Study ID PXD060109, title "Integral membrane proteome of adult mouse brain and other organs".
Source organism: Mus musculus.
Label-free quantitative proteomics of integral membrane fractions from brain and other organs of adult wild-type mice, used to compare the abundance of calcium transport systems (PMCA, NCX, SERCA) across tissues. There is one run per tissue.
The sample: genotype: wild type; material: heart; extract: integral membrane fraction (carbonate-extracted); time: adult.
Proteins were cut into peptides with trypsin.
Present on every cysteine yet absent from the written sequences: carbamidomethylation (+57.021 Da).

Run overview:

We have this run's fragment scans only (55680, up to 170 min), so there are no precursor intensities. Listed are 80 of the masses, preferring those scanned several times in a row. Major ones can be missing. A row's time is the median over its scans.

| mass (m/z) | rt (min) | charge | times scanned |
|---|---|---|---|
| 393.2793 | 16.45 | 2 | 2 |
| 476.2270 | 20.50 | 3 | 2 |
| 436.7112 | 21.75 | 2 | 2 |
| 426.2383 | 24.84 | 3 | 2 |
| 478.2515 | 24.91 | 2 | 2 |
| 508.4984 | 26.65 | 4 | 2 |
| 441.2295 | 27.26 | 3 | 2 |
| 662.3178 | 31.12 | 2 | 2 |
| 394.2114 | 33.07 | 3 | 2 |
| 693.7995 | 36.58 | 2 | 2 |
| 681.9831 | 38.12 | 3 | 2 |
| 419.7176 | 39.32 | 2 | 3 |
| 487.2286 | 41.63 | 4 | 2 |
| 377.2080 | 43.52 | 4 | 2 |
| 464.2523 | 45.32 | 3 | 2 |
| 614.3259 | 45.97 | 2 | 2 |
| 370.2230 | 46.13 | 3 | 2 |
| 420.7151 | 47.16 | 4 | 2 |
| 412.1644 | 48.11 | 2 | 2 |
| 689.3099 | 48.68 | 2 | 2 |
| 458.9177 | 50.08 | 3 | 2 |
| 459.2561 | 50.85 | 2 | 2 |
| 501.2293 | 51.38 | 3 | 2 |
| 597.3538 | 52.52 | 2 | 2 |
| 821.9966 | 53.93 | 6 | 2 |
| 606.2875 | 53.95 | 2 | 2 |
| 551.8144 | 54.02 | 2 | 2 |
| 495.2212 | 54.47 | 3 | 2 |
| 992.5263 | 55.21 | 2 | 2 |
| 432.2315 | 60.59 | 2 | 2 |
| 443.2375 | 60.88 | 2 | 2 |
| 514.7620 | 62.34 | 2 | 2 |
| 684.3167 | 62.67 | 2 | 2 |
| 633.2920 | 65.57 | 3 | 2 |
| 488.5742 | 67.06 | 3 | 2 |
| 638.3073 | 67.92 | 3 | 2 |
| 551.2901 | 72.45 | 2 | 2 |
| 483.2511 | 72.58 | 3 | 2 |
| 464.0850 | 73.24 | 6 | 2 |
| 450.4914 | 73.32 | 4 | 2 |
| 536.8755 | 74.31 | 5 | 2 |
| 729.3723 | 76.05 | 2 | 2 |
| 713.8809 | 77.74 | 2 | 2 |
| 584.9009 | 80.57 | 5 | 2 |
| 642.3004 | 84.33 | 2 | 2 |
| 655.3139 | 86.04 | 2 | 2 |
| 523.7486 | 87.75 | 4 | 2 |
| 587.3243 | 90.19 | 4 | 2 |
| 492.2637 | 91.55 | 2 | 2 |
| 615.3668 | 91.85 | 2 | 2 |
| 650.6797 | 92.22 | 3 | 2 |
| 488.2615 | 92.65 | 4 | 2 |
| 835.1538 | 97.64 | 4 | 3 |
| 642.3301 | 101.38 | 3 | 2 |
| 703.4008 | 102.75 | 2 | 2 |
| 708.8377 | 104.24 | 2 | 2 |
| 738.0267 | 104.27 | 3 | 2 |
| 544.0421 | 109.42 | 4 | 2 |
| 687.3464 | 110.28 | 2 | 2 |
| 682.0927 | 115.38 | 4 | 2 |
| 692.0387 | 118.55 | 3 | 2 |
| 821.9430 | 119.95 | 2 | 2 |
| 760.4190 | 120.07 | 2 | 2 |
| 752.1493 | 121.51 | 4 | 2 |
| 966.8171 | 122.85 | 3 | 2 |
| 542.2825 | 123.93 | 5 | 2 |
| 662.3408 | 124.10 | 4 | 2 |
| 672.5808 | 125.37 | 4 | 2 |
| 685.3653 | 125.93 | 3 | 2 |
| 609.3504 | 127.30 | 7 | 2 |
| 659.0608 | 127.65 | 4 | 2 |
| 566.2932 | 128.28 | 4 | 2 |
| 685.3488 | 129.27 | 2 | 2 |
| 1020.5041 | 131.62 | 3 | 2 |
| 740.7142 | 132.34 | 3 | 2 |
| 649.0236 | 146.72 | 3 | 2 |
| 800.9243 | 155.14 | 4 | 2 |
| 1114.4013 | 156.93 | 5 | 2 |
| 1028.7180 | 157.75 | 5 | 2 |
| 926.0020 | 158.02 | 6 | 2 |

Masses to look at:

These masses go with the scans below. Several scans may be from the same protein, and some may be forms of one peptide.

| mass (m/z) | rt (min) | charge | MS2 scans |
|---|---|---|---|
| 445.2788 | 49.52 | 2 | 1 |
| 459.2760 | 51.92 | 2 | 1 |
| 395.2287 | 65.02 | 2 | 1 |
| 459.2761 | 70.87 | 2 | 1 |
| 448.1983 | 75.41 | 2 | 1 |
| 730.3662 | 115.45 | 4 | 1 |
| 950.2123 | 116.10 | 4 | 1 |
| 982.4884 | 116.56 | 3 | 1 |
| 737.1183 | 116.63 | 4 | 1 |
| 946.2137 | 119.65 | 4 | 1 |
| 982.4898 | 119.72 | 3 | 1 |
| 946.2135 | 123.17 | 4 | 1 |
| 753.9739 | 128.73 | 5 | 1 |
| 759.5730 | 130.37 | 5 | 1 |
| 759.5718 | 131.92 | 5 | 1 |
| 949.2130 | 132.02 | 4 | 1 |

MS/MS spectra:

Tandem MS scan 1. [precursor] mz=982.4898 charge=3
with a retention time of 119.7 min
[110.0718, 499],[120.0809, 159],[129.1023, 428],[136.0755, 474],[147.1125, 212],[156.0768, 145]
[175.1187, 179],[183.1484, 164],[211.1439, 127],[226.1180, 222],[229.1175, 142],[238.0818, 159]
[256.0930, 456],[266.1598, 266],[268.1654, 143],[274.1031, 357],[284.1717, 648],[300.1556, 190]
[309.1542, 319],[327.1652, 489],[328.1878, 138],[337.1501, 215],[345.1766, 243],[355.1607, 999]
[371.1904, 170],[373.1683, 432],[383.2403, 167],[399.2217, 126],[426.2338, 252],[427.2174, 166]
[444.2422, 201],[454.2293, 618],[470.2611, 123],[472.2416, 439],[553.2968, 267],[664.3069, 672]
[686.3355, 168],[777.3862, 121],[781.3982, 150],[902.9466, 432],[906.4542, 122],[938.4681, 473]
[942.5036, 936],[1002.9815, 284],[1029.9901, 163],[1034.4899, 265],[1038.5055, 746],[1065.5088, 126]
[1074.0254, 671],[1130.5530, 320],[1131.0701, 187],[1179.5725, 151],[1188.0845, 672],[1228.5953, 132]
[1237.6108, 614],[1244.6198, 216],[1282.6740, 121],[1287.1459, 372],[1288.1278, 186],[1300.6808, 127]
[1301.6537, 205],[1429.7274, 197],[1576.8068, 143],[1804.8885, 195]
Matched peaks: 147.1125 is y1; 284.1717 is y2; 383.2403 is y3; 942.5036 is y8; 1300.6808 is y11; 1429.7274 is y12; 1576.8068 is y13; 1804.8885 is y16; 902.9466 is y16++; 938.4681 is y17++; 1002.9815 is y18++; 1038.5055 is y19++; 1074.0254 is y20++; 1130.5530 is y21++; 1188.0845 is y22++; 1237.6108 is y23++; 1287.1459 is y24++; 274.1031 is b3; 373.1683 is b4; 472.2416 is b5; 686.3355 is b7; 129.1023 is y1-H2O; 266.1598 is y2-H2O; 1282.6740 is y11-H2O; 1029.9901 is y19-NH3++; 1065.5088 is y20-NH3++; 1179.5725 is y22-NH3++; 1228.5953 is y23-H2O++; 256.0930 is b3-H2O; 355.1607 is b4-H2O; 454.2293 is b5-H2O; 553.2968 is b6-H2O; 345.1766 is a4; 444.2422 is a5; 229.1175 is int DL; 300.1556 is int DLA; 328.1878 is int VDL; 371.1904 is int DLAA; 399.2217 is int VDLA; 110.0718 is Imm-H; 120.0809 is Imm-F; 136.0755 is Imm-Y
Ranked matches:
* EGSVVVDLAAEAGGNFET(fo)TKPGELYVHK [45%]
* EGSVVVDLAAEAGGNFETT(fo)KPGELYVHK [40%]
* something else [15%]
These differ only in where the modification sits.
Source protein: NAD(P) transhydrogenase, mitochondrial (Nnt, Q61941)

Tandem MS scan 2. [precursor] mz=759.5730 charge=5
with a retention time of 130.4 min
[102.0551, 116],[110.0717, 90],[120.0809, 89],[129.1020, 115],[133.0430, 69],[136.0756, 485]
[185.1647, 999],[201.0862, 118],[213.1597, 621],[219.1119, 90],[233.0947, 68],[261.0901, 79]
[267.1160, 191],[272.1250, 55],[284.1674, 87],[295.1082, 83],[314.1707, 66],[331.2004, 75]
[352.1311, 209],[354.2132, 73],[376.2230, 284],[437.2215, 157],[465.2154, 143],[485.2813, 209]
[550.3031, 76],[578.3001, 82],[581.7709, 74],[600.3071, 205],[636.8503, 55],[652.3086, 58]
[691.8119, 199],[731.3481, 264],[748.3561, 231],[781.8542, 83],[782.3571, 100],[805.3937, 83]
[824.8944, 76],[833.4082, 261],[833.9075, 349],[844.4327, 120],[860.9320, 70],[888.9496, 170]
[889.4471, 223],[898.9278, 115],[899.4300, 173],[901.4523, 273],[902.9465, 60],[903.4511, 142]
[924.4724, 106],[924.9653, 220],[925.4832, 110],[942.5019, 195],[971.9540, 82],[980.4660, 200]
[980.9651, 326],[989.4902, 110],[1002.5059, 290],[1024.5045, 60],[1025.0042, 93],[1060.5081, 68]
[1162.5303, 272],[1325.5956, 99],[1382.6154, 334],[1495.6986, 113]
Matched peaks: 284.1674 is y2; 942.5019 is y8; 636.8503 is y11++; 888.9496 is y16++; 924.4724 is y17++; 1024.5045 is y19++; 261.0901 is b2; 781.8542 is b14++; 129.1020 is y1-H2O; 925.4832 is y8-NH3; 980.4660 is y18-NH3++; 102.0551 is a1; 233.0947 is a2; 110.0717 is Imm-H; 120.0809 is Imm-F; 136.0756 is Imm-Y; 782.3571 is b14++ isotope; 889.4471 is y16++ isotope; 980.9651 is y18-NH3++ isotope; 1025.0042 is y19++ isotope
Ranked matches:
* EMIES(fo)MKEGSVVVDLAAEAGGNFETTKPGELYVHK [15%]
* EMIESMKEGS(fo)VVVDLAAEAGGNFETTKPGELYVHK [15%]
* something else [70%]
These differ only in where the modification sits.
Source protein: NAD(P) transhydrogenase, mitochondrial (Nnt, Q61941), if the peptide is right

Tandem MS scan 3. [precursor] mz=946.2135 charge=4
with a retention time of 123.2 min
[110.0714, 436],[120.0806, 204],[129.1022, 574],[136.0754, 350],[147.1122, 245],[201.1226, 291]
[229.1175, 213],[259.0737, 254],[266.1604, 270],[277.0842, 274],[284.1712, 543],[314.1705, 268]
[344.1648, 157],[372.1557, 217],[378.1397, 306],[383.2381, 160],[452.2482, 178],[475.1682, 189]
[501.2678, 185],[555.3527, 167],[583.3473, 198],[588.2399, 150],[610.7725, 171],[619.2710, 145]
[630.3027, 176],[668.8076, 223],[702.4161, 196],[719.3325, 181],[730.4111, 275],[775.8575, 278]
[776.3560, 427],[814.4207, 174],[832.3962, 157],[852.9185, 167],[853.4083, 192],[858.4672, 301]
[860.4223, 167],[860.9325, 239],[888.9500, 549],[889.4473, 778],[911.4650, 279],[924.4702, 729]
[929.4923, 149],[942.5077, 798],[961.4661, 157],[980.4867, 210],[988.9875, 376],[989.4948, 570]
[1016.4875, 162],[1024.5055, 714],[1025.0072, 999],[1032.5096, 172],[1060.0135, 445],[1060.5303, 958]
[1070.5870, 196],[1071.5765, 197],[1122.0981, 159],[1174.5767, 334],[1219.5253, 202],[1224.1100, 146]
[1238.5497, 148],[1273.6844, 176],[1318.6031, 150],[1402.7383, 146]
Matched peaks: 147.1122 is y1; 284.1712 is y2; 383.2381 is y3; 942.5077 is y8; 1070.5870 is y9; 860.4223 is y15++; 888.9500 is y16++; 924.4702 is y17++; 988.9875 is y18++; 1024.5055 is y19++; 1060.0135 is y20++; 277.0842 is b2; 619.2710 is b11++; 668.8076 is b12++; 775.8575 is b14++; 832.3962 is b15++; 129.1022 is y1-H2O; 266.1604 is y2-H2O; 980.4867 is y18-NH3++; 259.0737 is b2-H2O; 372.1557 is b3-H2O; 588.2399 is b5-H2O; 1219.5253 is b11-H2O; 1318.6031 is b12-H2O; 201.1226 is int DL-CO; 229.1175 is int DL; 314.1705 is int VVD; 110.0714 is Imm-H; 120.0806 is Imm-F; 136.0754 is Imm-Y; 776.3560 is b14++ isotope; 889.4473 is y16++ isotope; 989.4948 is y18++ isotope; 1025.0072 is y19++ isotope
Ranked matches:
* EM(ox)IESMKEGSVVVDLAAEAGGNFETTKPGELYVHK [90%]
Source protein: NAD(P) transhydrogenase, mitochondrial (Nnt, Q61941)

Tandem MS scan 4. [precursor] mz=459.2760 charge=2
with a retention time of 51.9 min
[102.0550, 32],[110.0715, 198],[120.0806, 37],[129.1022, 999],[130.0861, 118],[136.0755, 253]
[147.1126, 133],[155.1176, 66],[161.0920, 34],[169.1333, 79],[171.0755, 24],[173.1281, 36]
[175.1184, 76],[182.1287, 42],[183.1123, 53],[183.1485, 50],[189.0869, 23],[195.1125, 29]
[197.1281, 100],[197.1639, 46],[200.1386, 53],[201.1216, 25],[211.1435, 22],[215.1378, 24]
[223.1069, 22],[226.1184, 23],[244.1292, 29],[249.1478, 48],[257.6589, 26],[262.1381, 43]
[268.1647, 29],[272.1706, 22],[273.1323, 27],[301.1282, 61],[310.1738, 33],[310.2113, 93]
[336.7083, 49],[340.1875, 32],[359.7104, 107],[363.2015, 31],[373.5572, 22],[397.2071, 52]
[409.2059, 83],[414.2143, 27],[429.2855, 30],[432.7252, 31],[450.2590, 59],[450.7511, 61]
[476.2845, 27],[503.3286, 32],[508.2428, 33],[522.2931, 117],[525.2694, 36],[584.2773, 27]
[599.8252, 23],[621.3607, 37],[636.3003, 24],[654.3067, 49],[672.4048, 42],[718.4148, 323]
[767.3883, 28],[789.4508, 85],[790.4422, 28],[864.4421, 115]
Matched peaks: 147.1126 is y1; 262.1381 is y2; 409.2059 is y3; 522.2931 is y4; 621.3607 is y5; 718.4148 is y6; 359.7104 is y6++; 789.4508 is y7; 200.1386 is b2; 129.1022 is y1-H2O; 130.0861 is y1-NH3; 244.1292 is y2-H2O; 182.1287 is b2-H2O; 183.1123 is b2-NH3; 268.1647 is int APV; 310.2113 is int PVL; 120.0806 is Imm-F
Ranked matches:
* KAPVLFS(fo)K [90%]
Source protein: NAD(P) transhydrogenase, mitochondrial (Nnt, Q61941)

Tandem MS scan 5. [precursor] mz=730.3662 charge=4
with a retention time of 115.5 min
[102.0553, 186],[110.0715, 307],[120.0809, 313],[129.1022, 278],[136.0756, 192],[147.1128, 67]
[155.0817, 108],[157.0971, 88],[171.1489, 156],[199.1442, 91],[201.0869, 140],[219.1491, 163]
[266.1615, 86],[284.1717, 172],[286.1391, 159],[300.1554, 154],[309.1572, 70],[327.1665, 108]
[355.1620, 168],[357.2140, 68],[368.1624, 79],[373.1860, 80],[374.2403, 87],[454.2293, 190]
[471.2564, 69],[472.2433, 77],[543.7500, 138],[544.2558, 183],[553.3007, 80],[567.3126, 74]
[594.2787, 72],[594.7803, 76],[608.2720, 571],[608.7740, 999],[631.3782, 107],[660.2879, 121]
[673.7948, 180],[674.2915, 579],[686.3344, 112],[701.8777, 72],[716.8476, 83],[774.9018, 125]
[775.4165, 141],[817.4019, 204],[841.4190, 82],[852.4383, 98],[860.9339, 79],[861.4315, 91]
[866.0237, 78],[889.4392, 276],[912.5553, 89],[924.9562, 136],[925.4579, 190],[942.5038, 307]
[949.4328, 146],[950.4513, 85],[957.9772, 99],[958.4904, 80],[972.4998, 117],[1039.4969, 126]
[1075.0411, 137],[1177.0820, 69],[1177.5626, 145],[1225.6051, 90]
Relative to scan 3, this peptide measures about 863.39 Da lighter. The peaks in common include scan 3's y1, y2 and y8.
Matched peaks: 147.1128 is y1; 284.1717 is y2; 942.5038 is y8; 774.9018 is y13++; 860.9339 is y15++; 889.4392 is y16++; 924.9562 is y17++; 472.2433 is b5; 686.3344 is b7; 129.1022 is y1-H2O; 266.1615 is y2-H2O; 355.1620 is b4-H2O; 454.2293 is b5-H2O; 553.3007 is b6-H2O; 852.4383 is b9-H2O; 102.0553 is a1; 300.1554 is int DLA; 110.0715 is Imm-H; 120.0809 is Imm-F; 136.0756 is Imm-Y; 861.4315 is y15++ isotope; 925.4579 is y17++ isotope
Ranked matches:
* EGSVVVDLAAEAGGN(deam)FETTKPGELYVHK [85%]
* something else [15%]
Source protein: NAD(P) transhydrogenase, mitochondrial (Nnt, Q61941)

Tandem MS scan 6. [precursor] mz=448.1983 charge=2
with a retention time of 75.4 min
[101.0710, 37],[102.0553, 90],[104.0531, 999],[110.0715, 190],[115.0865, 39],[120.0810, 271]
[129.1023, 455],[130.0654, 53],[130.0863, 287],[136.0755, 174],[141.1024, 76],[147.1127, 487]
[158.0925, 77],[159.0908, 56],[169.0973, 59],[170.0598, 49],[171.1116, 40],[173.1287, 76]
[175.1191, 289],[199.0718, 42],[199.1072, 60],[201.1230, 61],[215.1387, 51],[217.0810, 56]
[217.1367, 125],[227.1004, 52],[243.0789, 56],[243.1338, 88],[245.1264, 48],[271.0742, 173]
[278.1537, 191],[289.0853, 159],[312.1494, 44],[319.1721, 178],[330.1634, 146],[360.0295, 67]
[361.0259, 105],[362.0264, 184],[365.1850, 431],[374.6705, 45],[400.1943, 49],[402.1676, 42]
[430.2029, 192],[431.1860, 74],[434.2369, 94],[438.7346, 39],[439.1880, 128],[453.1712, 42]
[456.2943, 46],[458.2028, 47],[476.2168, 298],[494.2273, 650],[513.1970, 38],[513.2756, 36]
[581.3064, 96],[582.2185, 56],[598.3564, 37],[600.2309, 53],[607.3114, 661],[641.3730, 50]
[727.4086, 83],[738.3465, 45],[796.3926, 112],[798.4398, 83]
Matched peaks: 147.1127 is y1; 278.1537 is y2; 365.1850 is y3; 494.2273 is y4; 607.3114 is y5; 738.3465 is y6; 289.0853 is b2; 402.1676 is b3; 129.1023 is y1-H2O; 130.0863 is y1-NH3; 476.2168 is y4-H2O; 271.0742 is b2-H2O; 513.1970 is b4-H2O; 600.2309 is b5-H2O; 439.1880 is prec-H2O++; 199.0718 is int ES-H2O; 215.1387 is int IE-CO; 217.0810 is int ES; 243.1338 is int IE; 330.1634 is int IES; 102.0553 is Imm-E; 104.0531 is Imm-M
Ranked matches:
* (fo)-EMIESMK [85%]
* something else [15%]
Source protein: NAD(P) transhydrogenase, mitochondrial (Nnt, Q61941)

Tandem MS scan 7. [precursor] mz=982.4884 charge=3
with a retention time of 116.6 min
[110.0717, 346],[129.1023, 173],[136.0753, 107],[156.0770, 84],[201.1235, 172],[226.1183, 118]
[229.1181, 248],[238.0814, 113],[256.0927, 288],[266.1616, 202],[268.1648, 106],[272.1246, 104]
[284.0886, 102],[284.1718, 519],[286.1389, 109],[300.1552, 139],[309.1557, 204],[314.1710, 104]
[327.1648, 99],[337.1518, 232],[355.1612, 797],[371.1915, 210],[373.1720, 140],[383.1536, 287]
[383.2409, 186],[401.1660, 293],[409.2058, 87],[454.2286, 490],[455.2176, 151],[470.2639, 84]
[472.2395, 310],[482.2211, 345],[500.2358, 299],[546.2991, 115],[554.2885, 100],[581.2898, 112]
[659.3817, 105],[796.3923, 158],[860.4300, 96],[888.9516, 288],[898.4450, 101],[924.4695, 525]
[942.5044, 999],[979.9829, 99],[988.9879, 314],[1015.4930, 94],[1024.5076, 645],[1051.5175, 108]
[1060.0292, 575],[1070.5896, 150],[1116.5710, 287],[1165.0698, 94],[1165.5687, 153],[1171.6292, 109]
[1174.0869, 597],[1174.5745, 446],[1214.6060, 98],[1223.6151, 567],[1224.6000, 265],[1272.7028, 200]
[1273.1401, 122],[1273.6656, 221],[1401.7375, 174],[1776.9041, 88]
Compared with scan 3, this peptide measures about 836.38 Da lighter. The peaks in common include scan 3's y8, y9, y15++, y16++, y17++, y18++, y19++ and y20++.
Matched peaks: 284.1718 is y2; 383.2409 is y3; 546.2991 is y4; 659.3817 is y5; 942.5044 is y8; 1070.5896 is y9; 1171.6292 is y10; 1272.7028 is y11; 1401.7375 is y12; 860.4300 is y15++; 1776.9041 is y16; 888.9516 is y16++; 924.4695 is y17++; 988.9879 is y18++; 1024.5076 is y19++; 1060.0292 is y20++; 1116.5710 is y21++; 1174.0869 is y22++; 1223.6151 is y23++; 1273.1401 is y24++; 401.1660 is b4; 500.2358 is b5; 898.4450 is b9; 129.1023 is y1-H2O; 266.1616 is y2-H2O; 979.9829 is y18-H2O++; 1015.4930 is y19-H2O++; 1051.5175 is y20-NH3++; 1165.0698 is y22-H2O++; 1165.5687 is y22-NH3++; 1214.6060 is y23-H2O++; 284.0886 is b3-H2O; 383.1536 is b4-H2O; 482.2211 is b5-H2O; 581.2898 is b6-H2O; 373.1720 is a4; 472.2395 is a5; 201.1235 is int DL-CO; 229.1181 is int DL; 272.1246 is int GS(fo)V; 300.1552 is int DLA; 314.1710 is int S(fo)VV; 371.1915 is int GS(fo)VV; 110.0717 is Imm-H; 136.0753 is Imm-Y
Ranked matches:
* EGS(fo)VVVDLAAEAGGNFETTKPGELYVHK [75%]
* something else [25%]
Source protein: NAD(P) transhydrogenase, mitochondrial (Nnt, Q61941), if the peptide is right

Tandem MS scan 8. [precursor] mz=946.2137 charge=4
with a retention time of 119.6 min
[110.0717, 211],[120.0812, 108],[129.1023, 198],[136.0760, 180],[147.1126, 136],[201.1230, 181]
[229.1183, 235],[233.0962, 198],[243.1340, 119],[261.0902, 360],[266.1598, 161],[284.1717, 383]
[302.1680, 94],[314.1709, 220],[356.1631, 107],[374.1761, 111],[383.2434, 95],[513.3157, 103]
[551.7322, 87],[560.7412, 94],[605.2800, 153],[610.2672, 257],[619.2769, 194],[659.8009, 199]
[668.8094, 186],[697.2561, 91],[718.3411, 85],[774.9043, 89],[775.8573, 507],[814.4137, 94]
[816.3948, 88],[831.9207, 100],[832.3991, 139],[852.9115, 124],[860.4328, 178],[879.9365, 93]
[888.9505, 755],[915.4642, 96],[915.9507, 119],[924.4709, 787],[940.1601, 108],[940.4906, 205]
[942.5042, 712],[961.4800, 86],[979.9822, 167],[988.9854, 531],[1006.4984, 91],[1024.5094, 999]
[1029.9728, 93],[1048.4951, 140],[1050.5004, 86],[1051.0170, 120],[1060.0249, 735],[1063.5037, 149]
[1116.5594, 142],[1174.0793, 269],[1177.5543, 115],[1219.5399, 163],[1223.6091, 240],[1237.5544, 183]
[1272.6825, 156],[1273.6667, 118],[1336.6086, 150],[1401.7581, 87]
Same precursor as scan 3, but 4 min earlier. A modification may sit on another residue here, which would move the fragments between the two sites. Recurring here: that scan's y3, y8, y15++, y16++, y17++, y18++, y19++ and y20++.
Matched peaks: 147.1126 is y1; 284.1717 is y2; 383.2434 is y3; 942.5042 is y8; 1272.6825 is y11; 1401.7581 is y12; 774.9043 is y13++; 831.9207 is y14++; 860.4328 is y15++; 888.9505 is y16++; 924.4709 is y17++; 988.9854 is y18++; 1024.5094 is y19++; 1060.0249 is y20++; 1116.5594 is y21++; 1174.0793 is y22++; 1223.6091 is y23++; 261.0902 is b2; 374.1761 is b3; 1237.5544 is b11; 619.2769 is b11++; 1336.6086 is b12; 668.8094 is b12++; 718.3411 is b13++; 775.8573 is b14++; 832.3991 is b15++; 129.1023 is y1-H2O; 266.1598 is y2-H2O; 879.9365 is y16-H2O++; 915.4642 is y17-H2O++; 915.9507 is y17-NH3++; 979.9822 is y18-H2O++; 1051.0170 is y20-H2O++; 356.1631 is b3-H2O; 560.7412 is b10-H2O++; 1219.5399 is b11-H2O; 610.2672 is b11-H2O++; 659.8009 is b12-H2O++; 233.0962 is a2; 201.1230 is int DL-CO; 229.1183 is int DL; 243.1340 is int IE; 314.1709 is int VVD; 110.0717 is Imm-H; 120.0812 is Imm-F; 136.0760 is Imm-Y
Ranked matches:
* EMIESM(ox)KEGSVVVDLAAEAGGNFETTKPGELYVHK [99%]
Source protein: NAD(P) transhydrogenase, mitochondrial (Nnt, Q61941)

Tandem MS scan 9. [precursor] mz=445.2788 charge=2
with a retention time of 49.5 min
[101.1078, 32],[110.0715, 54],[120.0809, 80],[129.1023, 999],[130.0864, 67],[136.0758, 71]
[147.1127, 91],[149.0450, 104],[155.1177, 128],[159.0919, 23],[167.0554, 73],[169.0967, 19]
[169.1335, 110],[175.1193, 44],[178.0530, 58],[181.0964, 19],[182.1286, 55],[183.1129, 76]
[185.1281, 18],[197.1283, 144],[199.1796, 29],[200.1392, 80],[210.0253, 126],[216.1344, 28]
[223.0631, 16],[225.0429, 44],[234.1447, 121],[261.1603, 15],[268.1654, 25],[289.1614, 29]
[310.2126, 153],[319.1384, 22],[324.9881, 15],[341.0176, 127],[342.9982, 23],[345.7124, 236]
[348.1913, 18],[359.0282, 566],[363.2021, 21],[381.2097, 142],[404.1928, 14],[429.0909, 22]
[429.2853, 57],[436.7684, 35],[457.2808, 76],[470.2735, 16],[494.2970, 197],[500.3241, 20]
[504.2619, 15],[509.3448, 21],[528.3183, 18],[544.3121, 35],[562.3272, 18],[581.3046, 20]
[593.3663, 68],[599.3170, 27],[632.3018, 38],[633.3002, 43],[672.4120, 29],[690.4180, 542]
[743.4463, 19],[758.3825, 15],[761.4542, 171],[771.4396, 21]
Compared with scan 4, the neutral mass is about 27.99 Da lighter. Recurring here: scan 4's b2 and y1. Shifted by that mass: scan 4's y2 to 234.1447, y3 to 381.2097, y4 to 494.2970, y5 to 593.3663, y6 to 690.4180.
Matched peaks: 147.1127 is y1; 234.1447 is y2; 381.2097 is y3; 494.2970 is y4; 593.3663 is y5; 690.4180 is y6; 345.7124 is y6++; 761.4542 is y7; 200.1392 is b2; 509.3448 is b5; 743.4463 is b7; 129.1023 is y1-H2O; 130.0864 is y1-NH3; 216.1344 is y2-H2O; 363.2021 is y3-H2O; 672.4120 is y6-H2O; 182.1286 is b2-H2O; 183.1129 is b2-NH3; 101.1078 is a1; 436.7684 is prec-NH3++; 268.1654 is int APV; 310.2126 is int PVL; 348.1913 is int LFS; 457.2808 is int PVLF; 544.3121 is int PVLFS; 120.0809 is Imm-F
Ranked matches:
* KAPVLFSK [99%]
Source protein: NAD(P) transhydrogenase, mitochondrial (Nnt, Q61941)

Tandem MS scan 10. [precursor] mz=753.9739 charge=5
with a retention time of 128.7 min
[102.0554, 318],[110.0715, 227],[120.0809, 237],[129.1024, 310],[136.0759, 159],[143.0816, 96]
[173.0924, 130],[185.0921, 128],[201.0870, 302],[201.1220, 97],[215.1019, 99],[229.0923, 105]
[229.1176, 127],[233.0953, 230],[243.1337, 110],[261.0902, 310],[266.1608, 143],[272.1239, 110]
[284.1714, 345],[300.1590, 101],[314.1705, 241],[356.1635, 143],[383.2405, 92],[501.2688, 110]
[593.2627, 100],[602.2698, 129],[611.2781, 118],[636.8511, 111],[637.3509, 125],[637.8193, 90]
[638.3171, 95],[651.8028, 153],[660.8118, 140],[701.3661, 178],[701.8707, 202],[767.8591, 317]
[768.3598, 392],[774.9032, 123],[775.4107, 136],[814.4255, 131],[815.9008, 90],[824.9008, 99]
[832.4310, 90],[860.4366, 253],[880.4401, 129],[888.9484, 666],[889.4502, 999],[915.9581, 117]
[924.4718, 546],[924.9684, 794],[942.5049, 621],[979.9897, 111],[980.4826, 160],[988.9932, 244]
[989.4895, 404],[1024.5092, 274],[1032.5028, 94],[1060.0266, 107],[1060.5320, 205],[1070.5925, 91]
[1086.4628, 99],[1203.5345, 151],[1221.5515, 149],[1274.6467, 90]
Relative to scan 3, the neutral mass is about 15.99 Da lighter. Recurring here: that scan's y8, y9, y15++, y16++, y17++, y18++, y19++ and y20++. Shifted by that mass, divided by the ion's charge: that scan's b2 to 261.0902, b11++ to 611.2781, b12++ to 660.8118, b14++ to 767.8591.
Matched peaks: 284.1714 is y2; 383.2405 is y3; 942.5049 is y8; 1070.5925 is y9; 636.8511 is y11++; 701.3661 is y12++; 774.9032 is y13++; 860.4366 is y15++; 888.9484 is y16++; 924.4718 is y17++; 988.9932 is y18++; 1024.5092 is y19++; 1060.0266 is y20++; 261.0902 is b2; 1221.5515 is b11; 611.2781 is b11++; 660.8118 is b12++; 767.8591 is b14++; 129.1024 is y1-H2O; 266.1608 is y2-H2O; 880.4401 is y16-NH3++; 915.9581 is y17-NH3++; 979.9897 is y18-H2O++; 980.4826 is y18-NH3++; 356.1635 is b3-H2O; 1203.5345 is b11-H2O; 602.2698 is b11-H2O++; 651.8028 is b12-H2O++; 102.0554 is a1; 233.0953 is a2; 143.0816 is int AA; 173.0924 is int AE-CO; 201.0870 is int AE; 201.1220 is int DL-CO; 215.1019 is int VD; 229.0923 is int GGN; 229.1176 is int DL; 243.1337 is int IE; 272.1239 is int AAE; 314.1705 is int VVD; 110.0715 is Imm-H; 120.0809 is Imm-F; 136.0759 is Imm-Y; 637.3509 is y11++ isotope; 701.8707 is y12++ isotope; 768.3598 is b14++ isotope; 775.4107 is y13++ isotope; 889.4502 is y16++ isotope; 924.9684 is y17++ isotope; 989.4895 is y18++ isotope; 1060.5320 is y20++ isotope
Ranked matches:
* EMIESMKEGSVVVDLAAEAGGNFETTKPGELYVHK [99%]
Source protein: NAD(P) transhydrogenase, mitochondrial (Nnt, Q61941)

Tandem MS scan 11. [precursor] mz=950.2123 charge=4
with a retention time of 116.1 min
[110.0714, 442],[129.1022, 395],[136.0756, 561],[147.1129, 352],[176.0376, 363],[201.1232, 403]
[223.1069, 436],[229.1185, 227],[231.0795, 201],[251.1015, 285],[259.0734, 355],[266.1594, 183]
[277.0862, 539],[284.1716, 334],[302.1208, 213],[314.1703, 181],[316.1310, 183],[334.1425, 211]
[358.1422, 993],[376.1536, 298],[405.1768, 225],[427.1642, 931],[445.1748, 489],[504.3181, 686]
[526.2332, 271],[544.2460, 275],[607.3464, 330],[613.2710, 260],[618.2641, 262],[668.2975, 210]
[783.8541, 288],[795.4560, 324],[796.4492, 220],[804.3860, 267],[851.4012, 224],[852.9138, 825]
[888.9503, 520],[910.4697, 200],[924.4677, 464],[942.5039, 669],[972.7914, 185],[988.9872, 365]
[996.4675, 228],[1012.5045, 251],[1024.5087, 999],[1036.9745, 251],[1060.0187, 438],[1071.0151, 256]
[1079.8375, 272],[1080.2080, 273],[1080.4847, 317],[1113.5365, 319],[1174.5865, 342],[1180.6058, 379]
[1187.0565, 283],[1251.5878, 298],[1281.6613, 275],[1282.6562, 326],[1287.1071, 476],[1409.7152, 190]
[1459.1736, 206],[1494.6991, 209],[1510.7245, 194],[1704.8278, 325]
Against scan 8, this peptide measures about 15.99 Da heavier. The peaks in common include that scan's y1, y2, y8, y16++, y17++, y18++, y19++ and y20++. Moved by the same mass, divided by the ion's charge: that scan's b2 to 277.0862, b14++ to 783.8541.
Matched peaks: 147.1129 is y1; 284.1716 is y2; 942.5039 is y8; 888.9503 is y16++; 924.4677 is y17++; 988.9872 is y18++; 1024.5087 is y19++; 1060.0187 is y20++; 1704.8278 is y32++; 1174.5865 is y33+++; 277.0862 is b2; 783.8541 is b14++; 129.1022 is y1-H2O; 266.1594 is y2-H2O; 259.0734 is b2-H2O; 618.2641 is b11-H2O++; 668.2975 is b12-NH3++; 314.1703 is int VVD; 405.1768 is int M(ox)KE; 110.0714 is Imm-H; 136.0756 is Imm-Y
Ranked matches:
* EM(ox)IESM(ox)KEGSVVVDLAAEAGGNFETTKPGELYVHK [90%]
Source protein: NAD(P) transhydrogenase, mitochondrial (Nnt, Q61941)

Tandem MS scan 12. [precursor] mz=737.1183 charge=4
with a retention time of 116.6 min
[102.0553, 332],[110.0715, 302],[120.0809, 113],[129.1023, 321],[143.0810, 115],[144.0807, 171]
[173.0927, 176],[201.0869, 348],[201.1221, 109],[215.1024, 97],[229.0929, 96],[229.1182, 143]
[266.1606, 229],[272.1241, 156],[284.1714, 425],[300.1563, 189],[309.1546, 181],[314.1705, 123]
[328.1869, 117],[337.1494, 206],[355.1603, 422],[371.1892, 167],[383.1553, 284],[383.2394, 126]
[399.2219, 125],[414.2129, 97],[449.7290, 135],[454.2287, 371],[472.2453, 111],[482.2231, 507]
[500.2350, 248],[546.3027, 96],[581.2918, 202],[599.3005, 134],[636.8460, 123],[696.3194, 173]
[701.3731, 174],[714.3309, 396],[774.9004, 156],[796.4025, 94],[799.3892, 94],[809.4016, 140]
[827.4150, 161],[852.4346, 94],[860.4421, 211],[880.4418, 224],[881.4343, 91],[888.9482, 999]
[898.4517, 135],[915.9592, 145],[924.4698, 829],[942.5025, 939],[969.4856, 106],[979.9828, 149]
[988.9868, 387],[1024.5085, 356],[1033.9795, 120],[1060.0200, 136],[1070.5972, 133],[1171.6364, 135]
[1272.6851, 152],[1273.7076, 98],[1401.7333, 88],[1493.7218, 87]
Compared with scan 5, this peptide measures about 27.01 Da heavier. Recurring here: that scan's y2, y8 and y13++.
Matched peaks: 284.1714 is y2; 383.2394 is y3; 546.3027 is y4; 942.5025 is y8; 1070.5972 is y9; 1171.6364 is y10; 1272.6851 is y11; 636.8460 is y11++; 1401.7333 is y12; 701.3731 is y12++; 774.9004 is y13++; 860.4421 is y15++; 888.9482 is y16++; 924.4698 is y17++; 988.9868 is y18++; 1024.5085 is y19++; 1060.0200 is y20++; 500.2350 is b5; 599.3005 is b6; 714.3309 is b7; 827.4150 is b8; 898.4517 is b9; 969.4856 is b10; 129.1023 is y1-H2O; 266.1606 is y2-H2O; 915.9592 is y17-NH3++; 979.9828 is y18-H2O++; 383.1553 is b4-H2O; 482.2231 is b5-H2O; 581.2918 is b6-H2O; 696.3194 is b7-H2O; 809.4016 is b8-H2O; 880.4418 is b9-H2O; 102.0553 is a1; 143.0810 is int AA; 173.0927 is int AE-CO; 201.0869 is int AE; 201.1221 is int DL-CO; 215.1024 is int S(fo)V; 229.0929 is int GGN; 229.1182 is int DL; 272.1241 is int GS(fo)V; 300.1563 is int DLA; 314.1705 is int S(fo)VV; 328.1869 is int VDL; 371.1892 is int GS(fo)VV; 399.2219 is int VDLA; 110.0715 is Imm-H; 120.0809 is Imm-F
Ranked matches:
* EGS(fo)VVVDLAAEAGGNFETTKPGELYVHK [80%]
* something else [20%]
Source protein: NAD(P) transhydrogenase, mitochondrial (Nnt, Q61941), if the peptide is right

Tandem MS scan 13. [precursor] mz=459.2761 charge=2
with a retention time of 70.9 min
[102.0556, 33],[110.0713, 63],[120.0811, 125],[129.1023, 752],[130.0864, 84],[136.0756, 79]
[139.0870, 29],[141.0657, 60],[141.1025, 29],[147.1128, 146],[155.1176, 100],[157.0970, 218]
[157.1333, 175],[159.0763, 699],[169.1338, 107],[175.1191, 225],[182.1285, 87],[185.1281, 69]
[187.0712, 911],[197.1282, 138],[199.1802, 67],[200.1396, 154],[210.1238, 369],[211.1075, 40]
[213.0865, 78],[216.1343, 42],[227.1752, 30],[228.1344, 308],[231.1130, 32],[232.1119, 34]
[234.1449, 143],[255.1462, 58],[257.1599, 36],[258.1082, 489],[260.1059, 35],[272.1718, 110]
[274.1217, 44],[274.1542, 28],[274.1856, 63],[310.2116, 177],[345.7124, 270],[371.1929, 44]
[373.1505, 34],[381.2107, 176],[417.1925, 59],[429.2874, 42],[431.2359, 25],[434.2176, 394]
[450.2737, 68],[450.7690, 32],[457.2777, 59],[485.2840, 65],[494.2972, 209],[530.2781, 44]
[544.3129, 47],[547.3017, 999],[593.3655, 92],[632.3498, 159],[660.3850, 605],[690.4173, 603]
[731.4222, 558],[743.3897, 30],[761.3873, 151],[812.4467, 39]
Compared with scan 9, this peptide measures about 27.99 Da heavier. Shared peaks include scan 9's y1, y2, y3, y4, y5, y6 and y6++. Shifted by that mass: scan 9's b2 to 228.1344.
Matched peaks: 147.1128 is y1; 234.1449 is y2; 381.2107 is y3; 494.2972 is y4; 593.3655 is y5; 690.4173 is y6; 345.7124 is y6++; 157.0970 is b1; 228.1344 is b2; 130.0864 is y1-NH3; 216.1343 is y2-H2O; 210.1238 is b2-H2O; 211.1075 is b2-NH3; 129.1023 is a1; 200.1396 is a2; 450.2737 is prec-H2O++; 310.2116 is int PVL; 457.2777 is int PVLF; 544.3129 is int PVLFS; 120.0811 is Imm-F
Ranked matches:
* (fo)-KAPVLFSK [75%]
* K(fo)APVLFSK [10%]
These differ only in where the modification sits.
Source protein: NAD(P) transhydrogenase, mitochondrial (Nnt, Q61941)

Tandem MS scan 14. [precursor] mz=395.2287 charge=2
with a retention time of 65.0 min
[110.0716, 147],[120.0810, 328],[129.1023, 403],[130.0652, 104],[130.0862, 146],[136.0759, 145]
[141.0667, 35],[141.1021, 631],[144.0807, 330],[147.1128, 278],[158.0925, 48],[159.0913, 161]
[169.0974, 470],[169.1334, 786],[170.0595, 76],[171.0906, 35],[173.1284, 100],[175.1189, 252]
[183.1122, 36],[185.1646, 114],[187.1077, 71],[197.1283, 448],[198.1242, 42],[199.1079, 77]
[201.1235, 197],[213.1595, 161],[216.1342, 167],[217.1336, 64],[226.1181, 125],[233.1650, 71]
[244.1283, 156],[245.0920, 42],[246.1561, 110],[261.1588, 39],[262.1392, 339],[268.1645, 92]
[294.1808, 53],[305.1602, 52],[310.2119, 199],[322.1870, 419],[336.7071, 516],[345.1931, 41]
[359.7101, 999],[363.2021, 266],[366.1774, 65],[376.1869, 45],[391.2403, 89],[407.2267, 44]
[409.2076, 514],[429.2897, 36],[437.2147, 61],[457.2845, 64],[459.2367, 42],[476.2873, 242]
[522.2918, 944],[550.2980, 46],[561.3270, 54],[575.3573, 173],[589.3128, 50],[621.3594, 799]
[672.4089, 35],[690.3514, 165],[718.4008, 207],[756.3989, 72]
Relative to scan 4, this peptide measures about 128.09 Da lighter. Recurring here: that scan's y1, y2, y3, y4, y5 and y6++.
Matched peaks: 147.1128 is y1; 262.1392 is y2; 409.2076 is y3; 522.2918 is y4; 621.3594 is y5; 359.7101 is y6++; 169.0974 is b2; 268.1645 is b3; 129.1023 is y1-H2O; 130.0862 is y1-NH3; 244.1283 is y2-H2O; 141.1021 is a2; 169.1334 is int PV-CO; 185.1646 is int VL-CO; 197.1283 is int PV; 213.1595 is int VL; 233.1650 is int LF-CO; 261.1588 is int LF; 310.2119 is int PVL; 376.1869 is int LFS(fo); 120.0810 is Imm-F
Ranked matches:
* APVLFS(fo)K [90%]
Source protein: NAD(P) transhydrogenase, mitochondrial (Nnt, Q61941)

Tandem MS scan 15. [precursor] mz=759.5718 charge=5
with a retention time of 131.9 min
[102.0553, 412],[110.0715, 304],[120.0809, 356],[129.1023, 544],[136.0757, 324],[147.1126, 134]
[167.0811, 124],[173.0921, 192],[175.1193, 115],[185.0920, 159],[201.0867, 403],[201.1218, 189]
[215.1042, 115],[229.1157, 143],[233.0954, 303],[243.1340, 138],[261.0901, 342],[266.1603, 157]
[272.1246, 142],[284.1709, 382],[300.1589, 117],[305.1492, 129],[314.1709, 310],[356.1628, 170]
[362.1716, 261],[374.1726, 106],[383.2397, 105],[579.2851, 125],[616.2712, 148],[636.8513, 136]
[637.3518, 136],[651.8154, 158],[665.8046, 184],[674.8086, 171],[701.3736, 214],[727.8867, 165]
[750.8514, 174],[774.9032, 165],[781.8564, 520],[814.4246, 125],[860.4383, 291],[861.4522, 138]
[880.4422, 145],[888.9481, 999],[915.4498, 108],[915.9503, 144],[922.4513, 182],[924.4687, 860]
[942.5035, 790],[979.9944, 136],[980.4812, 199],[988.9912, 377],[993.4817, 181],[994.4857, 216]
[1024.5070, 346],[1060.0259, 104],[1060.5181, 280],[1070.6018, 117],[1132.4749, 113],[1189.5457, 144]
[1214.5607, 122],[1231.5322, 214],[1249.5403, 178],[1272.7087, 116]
Matched peaks: 147.1126 is y1; 284.1709 is y2; 383.2397 is y3; 942.5035 is y8; 1070.6018 is y9; 636.8513 is y11++; 701.3736 is y12++; 774.9032 is y13++; 860.4383 is y15++; 888.9481 is y16++; 924.4687 is y17++; 988.9912 is y18++; 1024.5070 is y19++; 1060.0259 is y20++; 261.0901 is b2; 374.1726 is b3; 1249.5403 is b11; 674.8086 is b12++; 781.8564 is b14++; 129.1023 is y1-H2O; 266.1603 is y2-H2O; 880.4422 is y16-NH3++; 915.9503 is y17-NH3++; 980.4812 is y18-NH3++; 356.1628 is b3-H2O; 1231.5322 is b11-H2O; 616.2712 is b11-H2O++; 665.8046 is b12-H2O++; 102.0553 is a1; 233.0954 is a2; 173.0921 is int AE-CO; 201.0867 is int AE; 201.1218 is int DL-CO; 215.1042 is int VD; 229.1157 is int DL; 243.1340 is int IE; 272.1246 is int AAE; 314.1709 is int VVD; 110.0715 is Imm-H; 120.0809 is Imm-F; 136.0757 is Imm-Y; 637.3518 is y11++ isotope
Ranked matches:
* EMIES(fo)MKEGSVVVDLAAEAGGNFETTKPGELYVHK [40%]
* EMIESMKEGS(fo)VVVDLAAEAGGNFETTKPGELYVHK [40%]
* something else [20%]
These differ only in where the modification sits.
Source protein: NAD(P) transhydrogenase, mitochondrial (Nnt, Q61941), if the peptide is right

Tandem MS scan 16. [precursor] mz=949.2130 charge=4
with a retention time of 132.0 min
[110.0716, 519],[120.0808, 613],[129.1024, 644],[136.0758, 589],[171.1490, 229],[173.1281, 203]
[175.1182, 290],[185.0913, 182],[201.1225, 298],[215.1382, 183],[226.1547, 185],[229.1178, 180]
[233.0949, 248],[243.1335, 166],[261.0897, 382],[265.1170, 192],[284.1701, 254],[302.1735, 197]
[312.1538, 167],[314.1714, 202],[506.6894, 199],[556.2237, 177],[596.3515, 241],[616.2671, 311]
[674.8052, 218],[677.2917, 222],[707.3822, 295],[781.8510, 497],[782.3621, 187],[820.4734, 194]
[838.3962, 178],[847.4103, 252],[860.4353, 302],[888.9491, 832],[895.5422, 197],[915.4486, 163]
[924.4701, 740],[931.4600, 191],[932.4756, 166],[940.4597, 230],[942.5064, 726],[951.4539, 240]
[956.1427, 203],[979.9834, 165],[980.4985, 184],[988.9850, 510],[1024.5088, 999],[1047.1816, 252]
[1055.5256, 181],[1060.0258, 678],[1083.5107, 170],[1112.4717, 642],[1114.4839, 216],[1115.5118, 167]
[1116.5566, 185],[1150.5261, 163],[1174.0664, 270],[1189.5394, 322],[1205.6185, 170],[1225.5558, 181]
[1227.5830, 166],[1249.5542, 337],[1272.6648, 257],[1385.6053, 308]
Matched peaks: 284.1701 is y2; 942.5064 is y8; 860.4353 is y15++; 888.9491 is y16++; 924.4701 is y17++; 988.9850 is y18++; 1024.5088 is y19++; 1060.0258 is y20++; 1116.5566 is y21++; 1174.0664 is y22++; 261.0897 is b2; 1249.5542 is b11; 674.8052 is b12++; 781.8510 is b14++; 838.3962 is b15++; 951.4539 is b27+++; 1083.5107 is b31+++; 129.1024 is y1-H2O; 915.4486 is y17-H2O++; 979.9834 is y18-H2O++; 616.2671 is b11-H2O++; 233.0949 is a2; 201.1225 is int DL-CO; 215.1382 is int IE-CO; 226.1547 is int KP; 229.1178 is int DL; 243.1335 is int IE; 314.1714 is int VVD; 110.0716 is Imm-H; 120.0808 is Imm-F; 136.0758 is Imm-Y
Ranked matches:
* EMIES(fo)MKEGSVVVDLAAEAGGNFETTKPGELYVHK [15%]
* EMIESMKEGS(fo)VVVDLAAEAGGNFETTKPGELYVHK [15%]
* something else [70%]
These differ only in where the modification sits.
Source protein: NAD(P) transhydrogenase, mitochondrial (Nnt, Q61941), if the peptide is right

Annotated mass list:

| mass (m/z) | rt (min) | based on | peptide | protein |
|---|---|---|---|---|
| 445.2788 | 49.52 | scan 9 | KAPVLFSK | Nnt |
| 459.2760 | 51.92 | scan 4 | KAPVLFS(fo)K | Nnt |
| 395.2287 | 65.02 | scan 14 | APVLFS(fo)K | Nnt |
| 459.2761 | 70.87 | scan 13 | (fo)-KAPVLFSK (site uncertain) | Nnt |
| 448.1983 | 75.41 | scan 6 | (fo)-EMIESMK | Nnt |
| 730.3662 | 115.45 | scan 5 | EGSVVVDLAAEAGGN(deam)FETTKPGELYVHK | Nnt |
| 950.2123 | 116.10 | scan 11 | EM(ox)IESM(ox)KEGSVVVDLAAEAGGNFETTKPGELYVHK | Nnt |
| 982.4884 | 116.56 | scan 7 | EGS(fo)VVVDLAAEAGGNFETTKPGELYVHK (uncertain) | Nnt, if the peptide is right |
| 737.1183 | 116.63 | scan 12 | EGS(fo)VVVDLAAEAGGNFETTKPGELYVHK (uncertain) | Nnt, if the peptide is right |
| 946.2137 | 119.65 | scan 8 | EMIESM(ox)KEGSVVVDLAAEAGGNFETTKPGELYVHK | Nnt |
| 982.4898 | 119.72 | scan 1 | EGSVVVDLAAEAGGNFET(fo)TKPGELYVHK (site uncertain) | Nnt |
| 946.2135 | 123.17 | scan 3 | EM(ox)IESMKEGSVVVDLAAEAGGNFETTKPGELYVHK | Nnt |
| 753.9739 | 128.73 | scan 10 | EMIESMKEGSVVVDLAAEAGGNFETTKPGELYVHK | Nnt |
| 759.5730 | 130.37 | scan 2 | EMIES(fo)MKEGSVVVDLAAEAGGNFETTKPGELYVHK (only a guess) | Nnt, if the peptide is right |
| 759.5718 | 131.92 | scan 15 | EMIES(fo)MKEGSVVVDLAAEAGGNFETTKPGELYVHK (only a guess) | Nnt, if the peptide is right |
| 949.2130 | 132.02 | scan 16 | EMIES(fo)MKEGSVVVDLAAEAGGNFETTKPGELYVHK (only a guess) | Nnt, if the peptide is right |

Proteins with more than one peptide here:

- Scans 1, 3, 4, 5, 6, 8, 9, 10, 11, 13 and 14: 5 peptides of NAD(P) transhydrogenase, mitochondrial (Nnt, Q61941). These scans cover residues 324-366 of its 1086 residues. Scans 2, 7, 12, 15 and 16 may belong here too.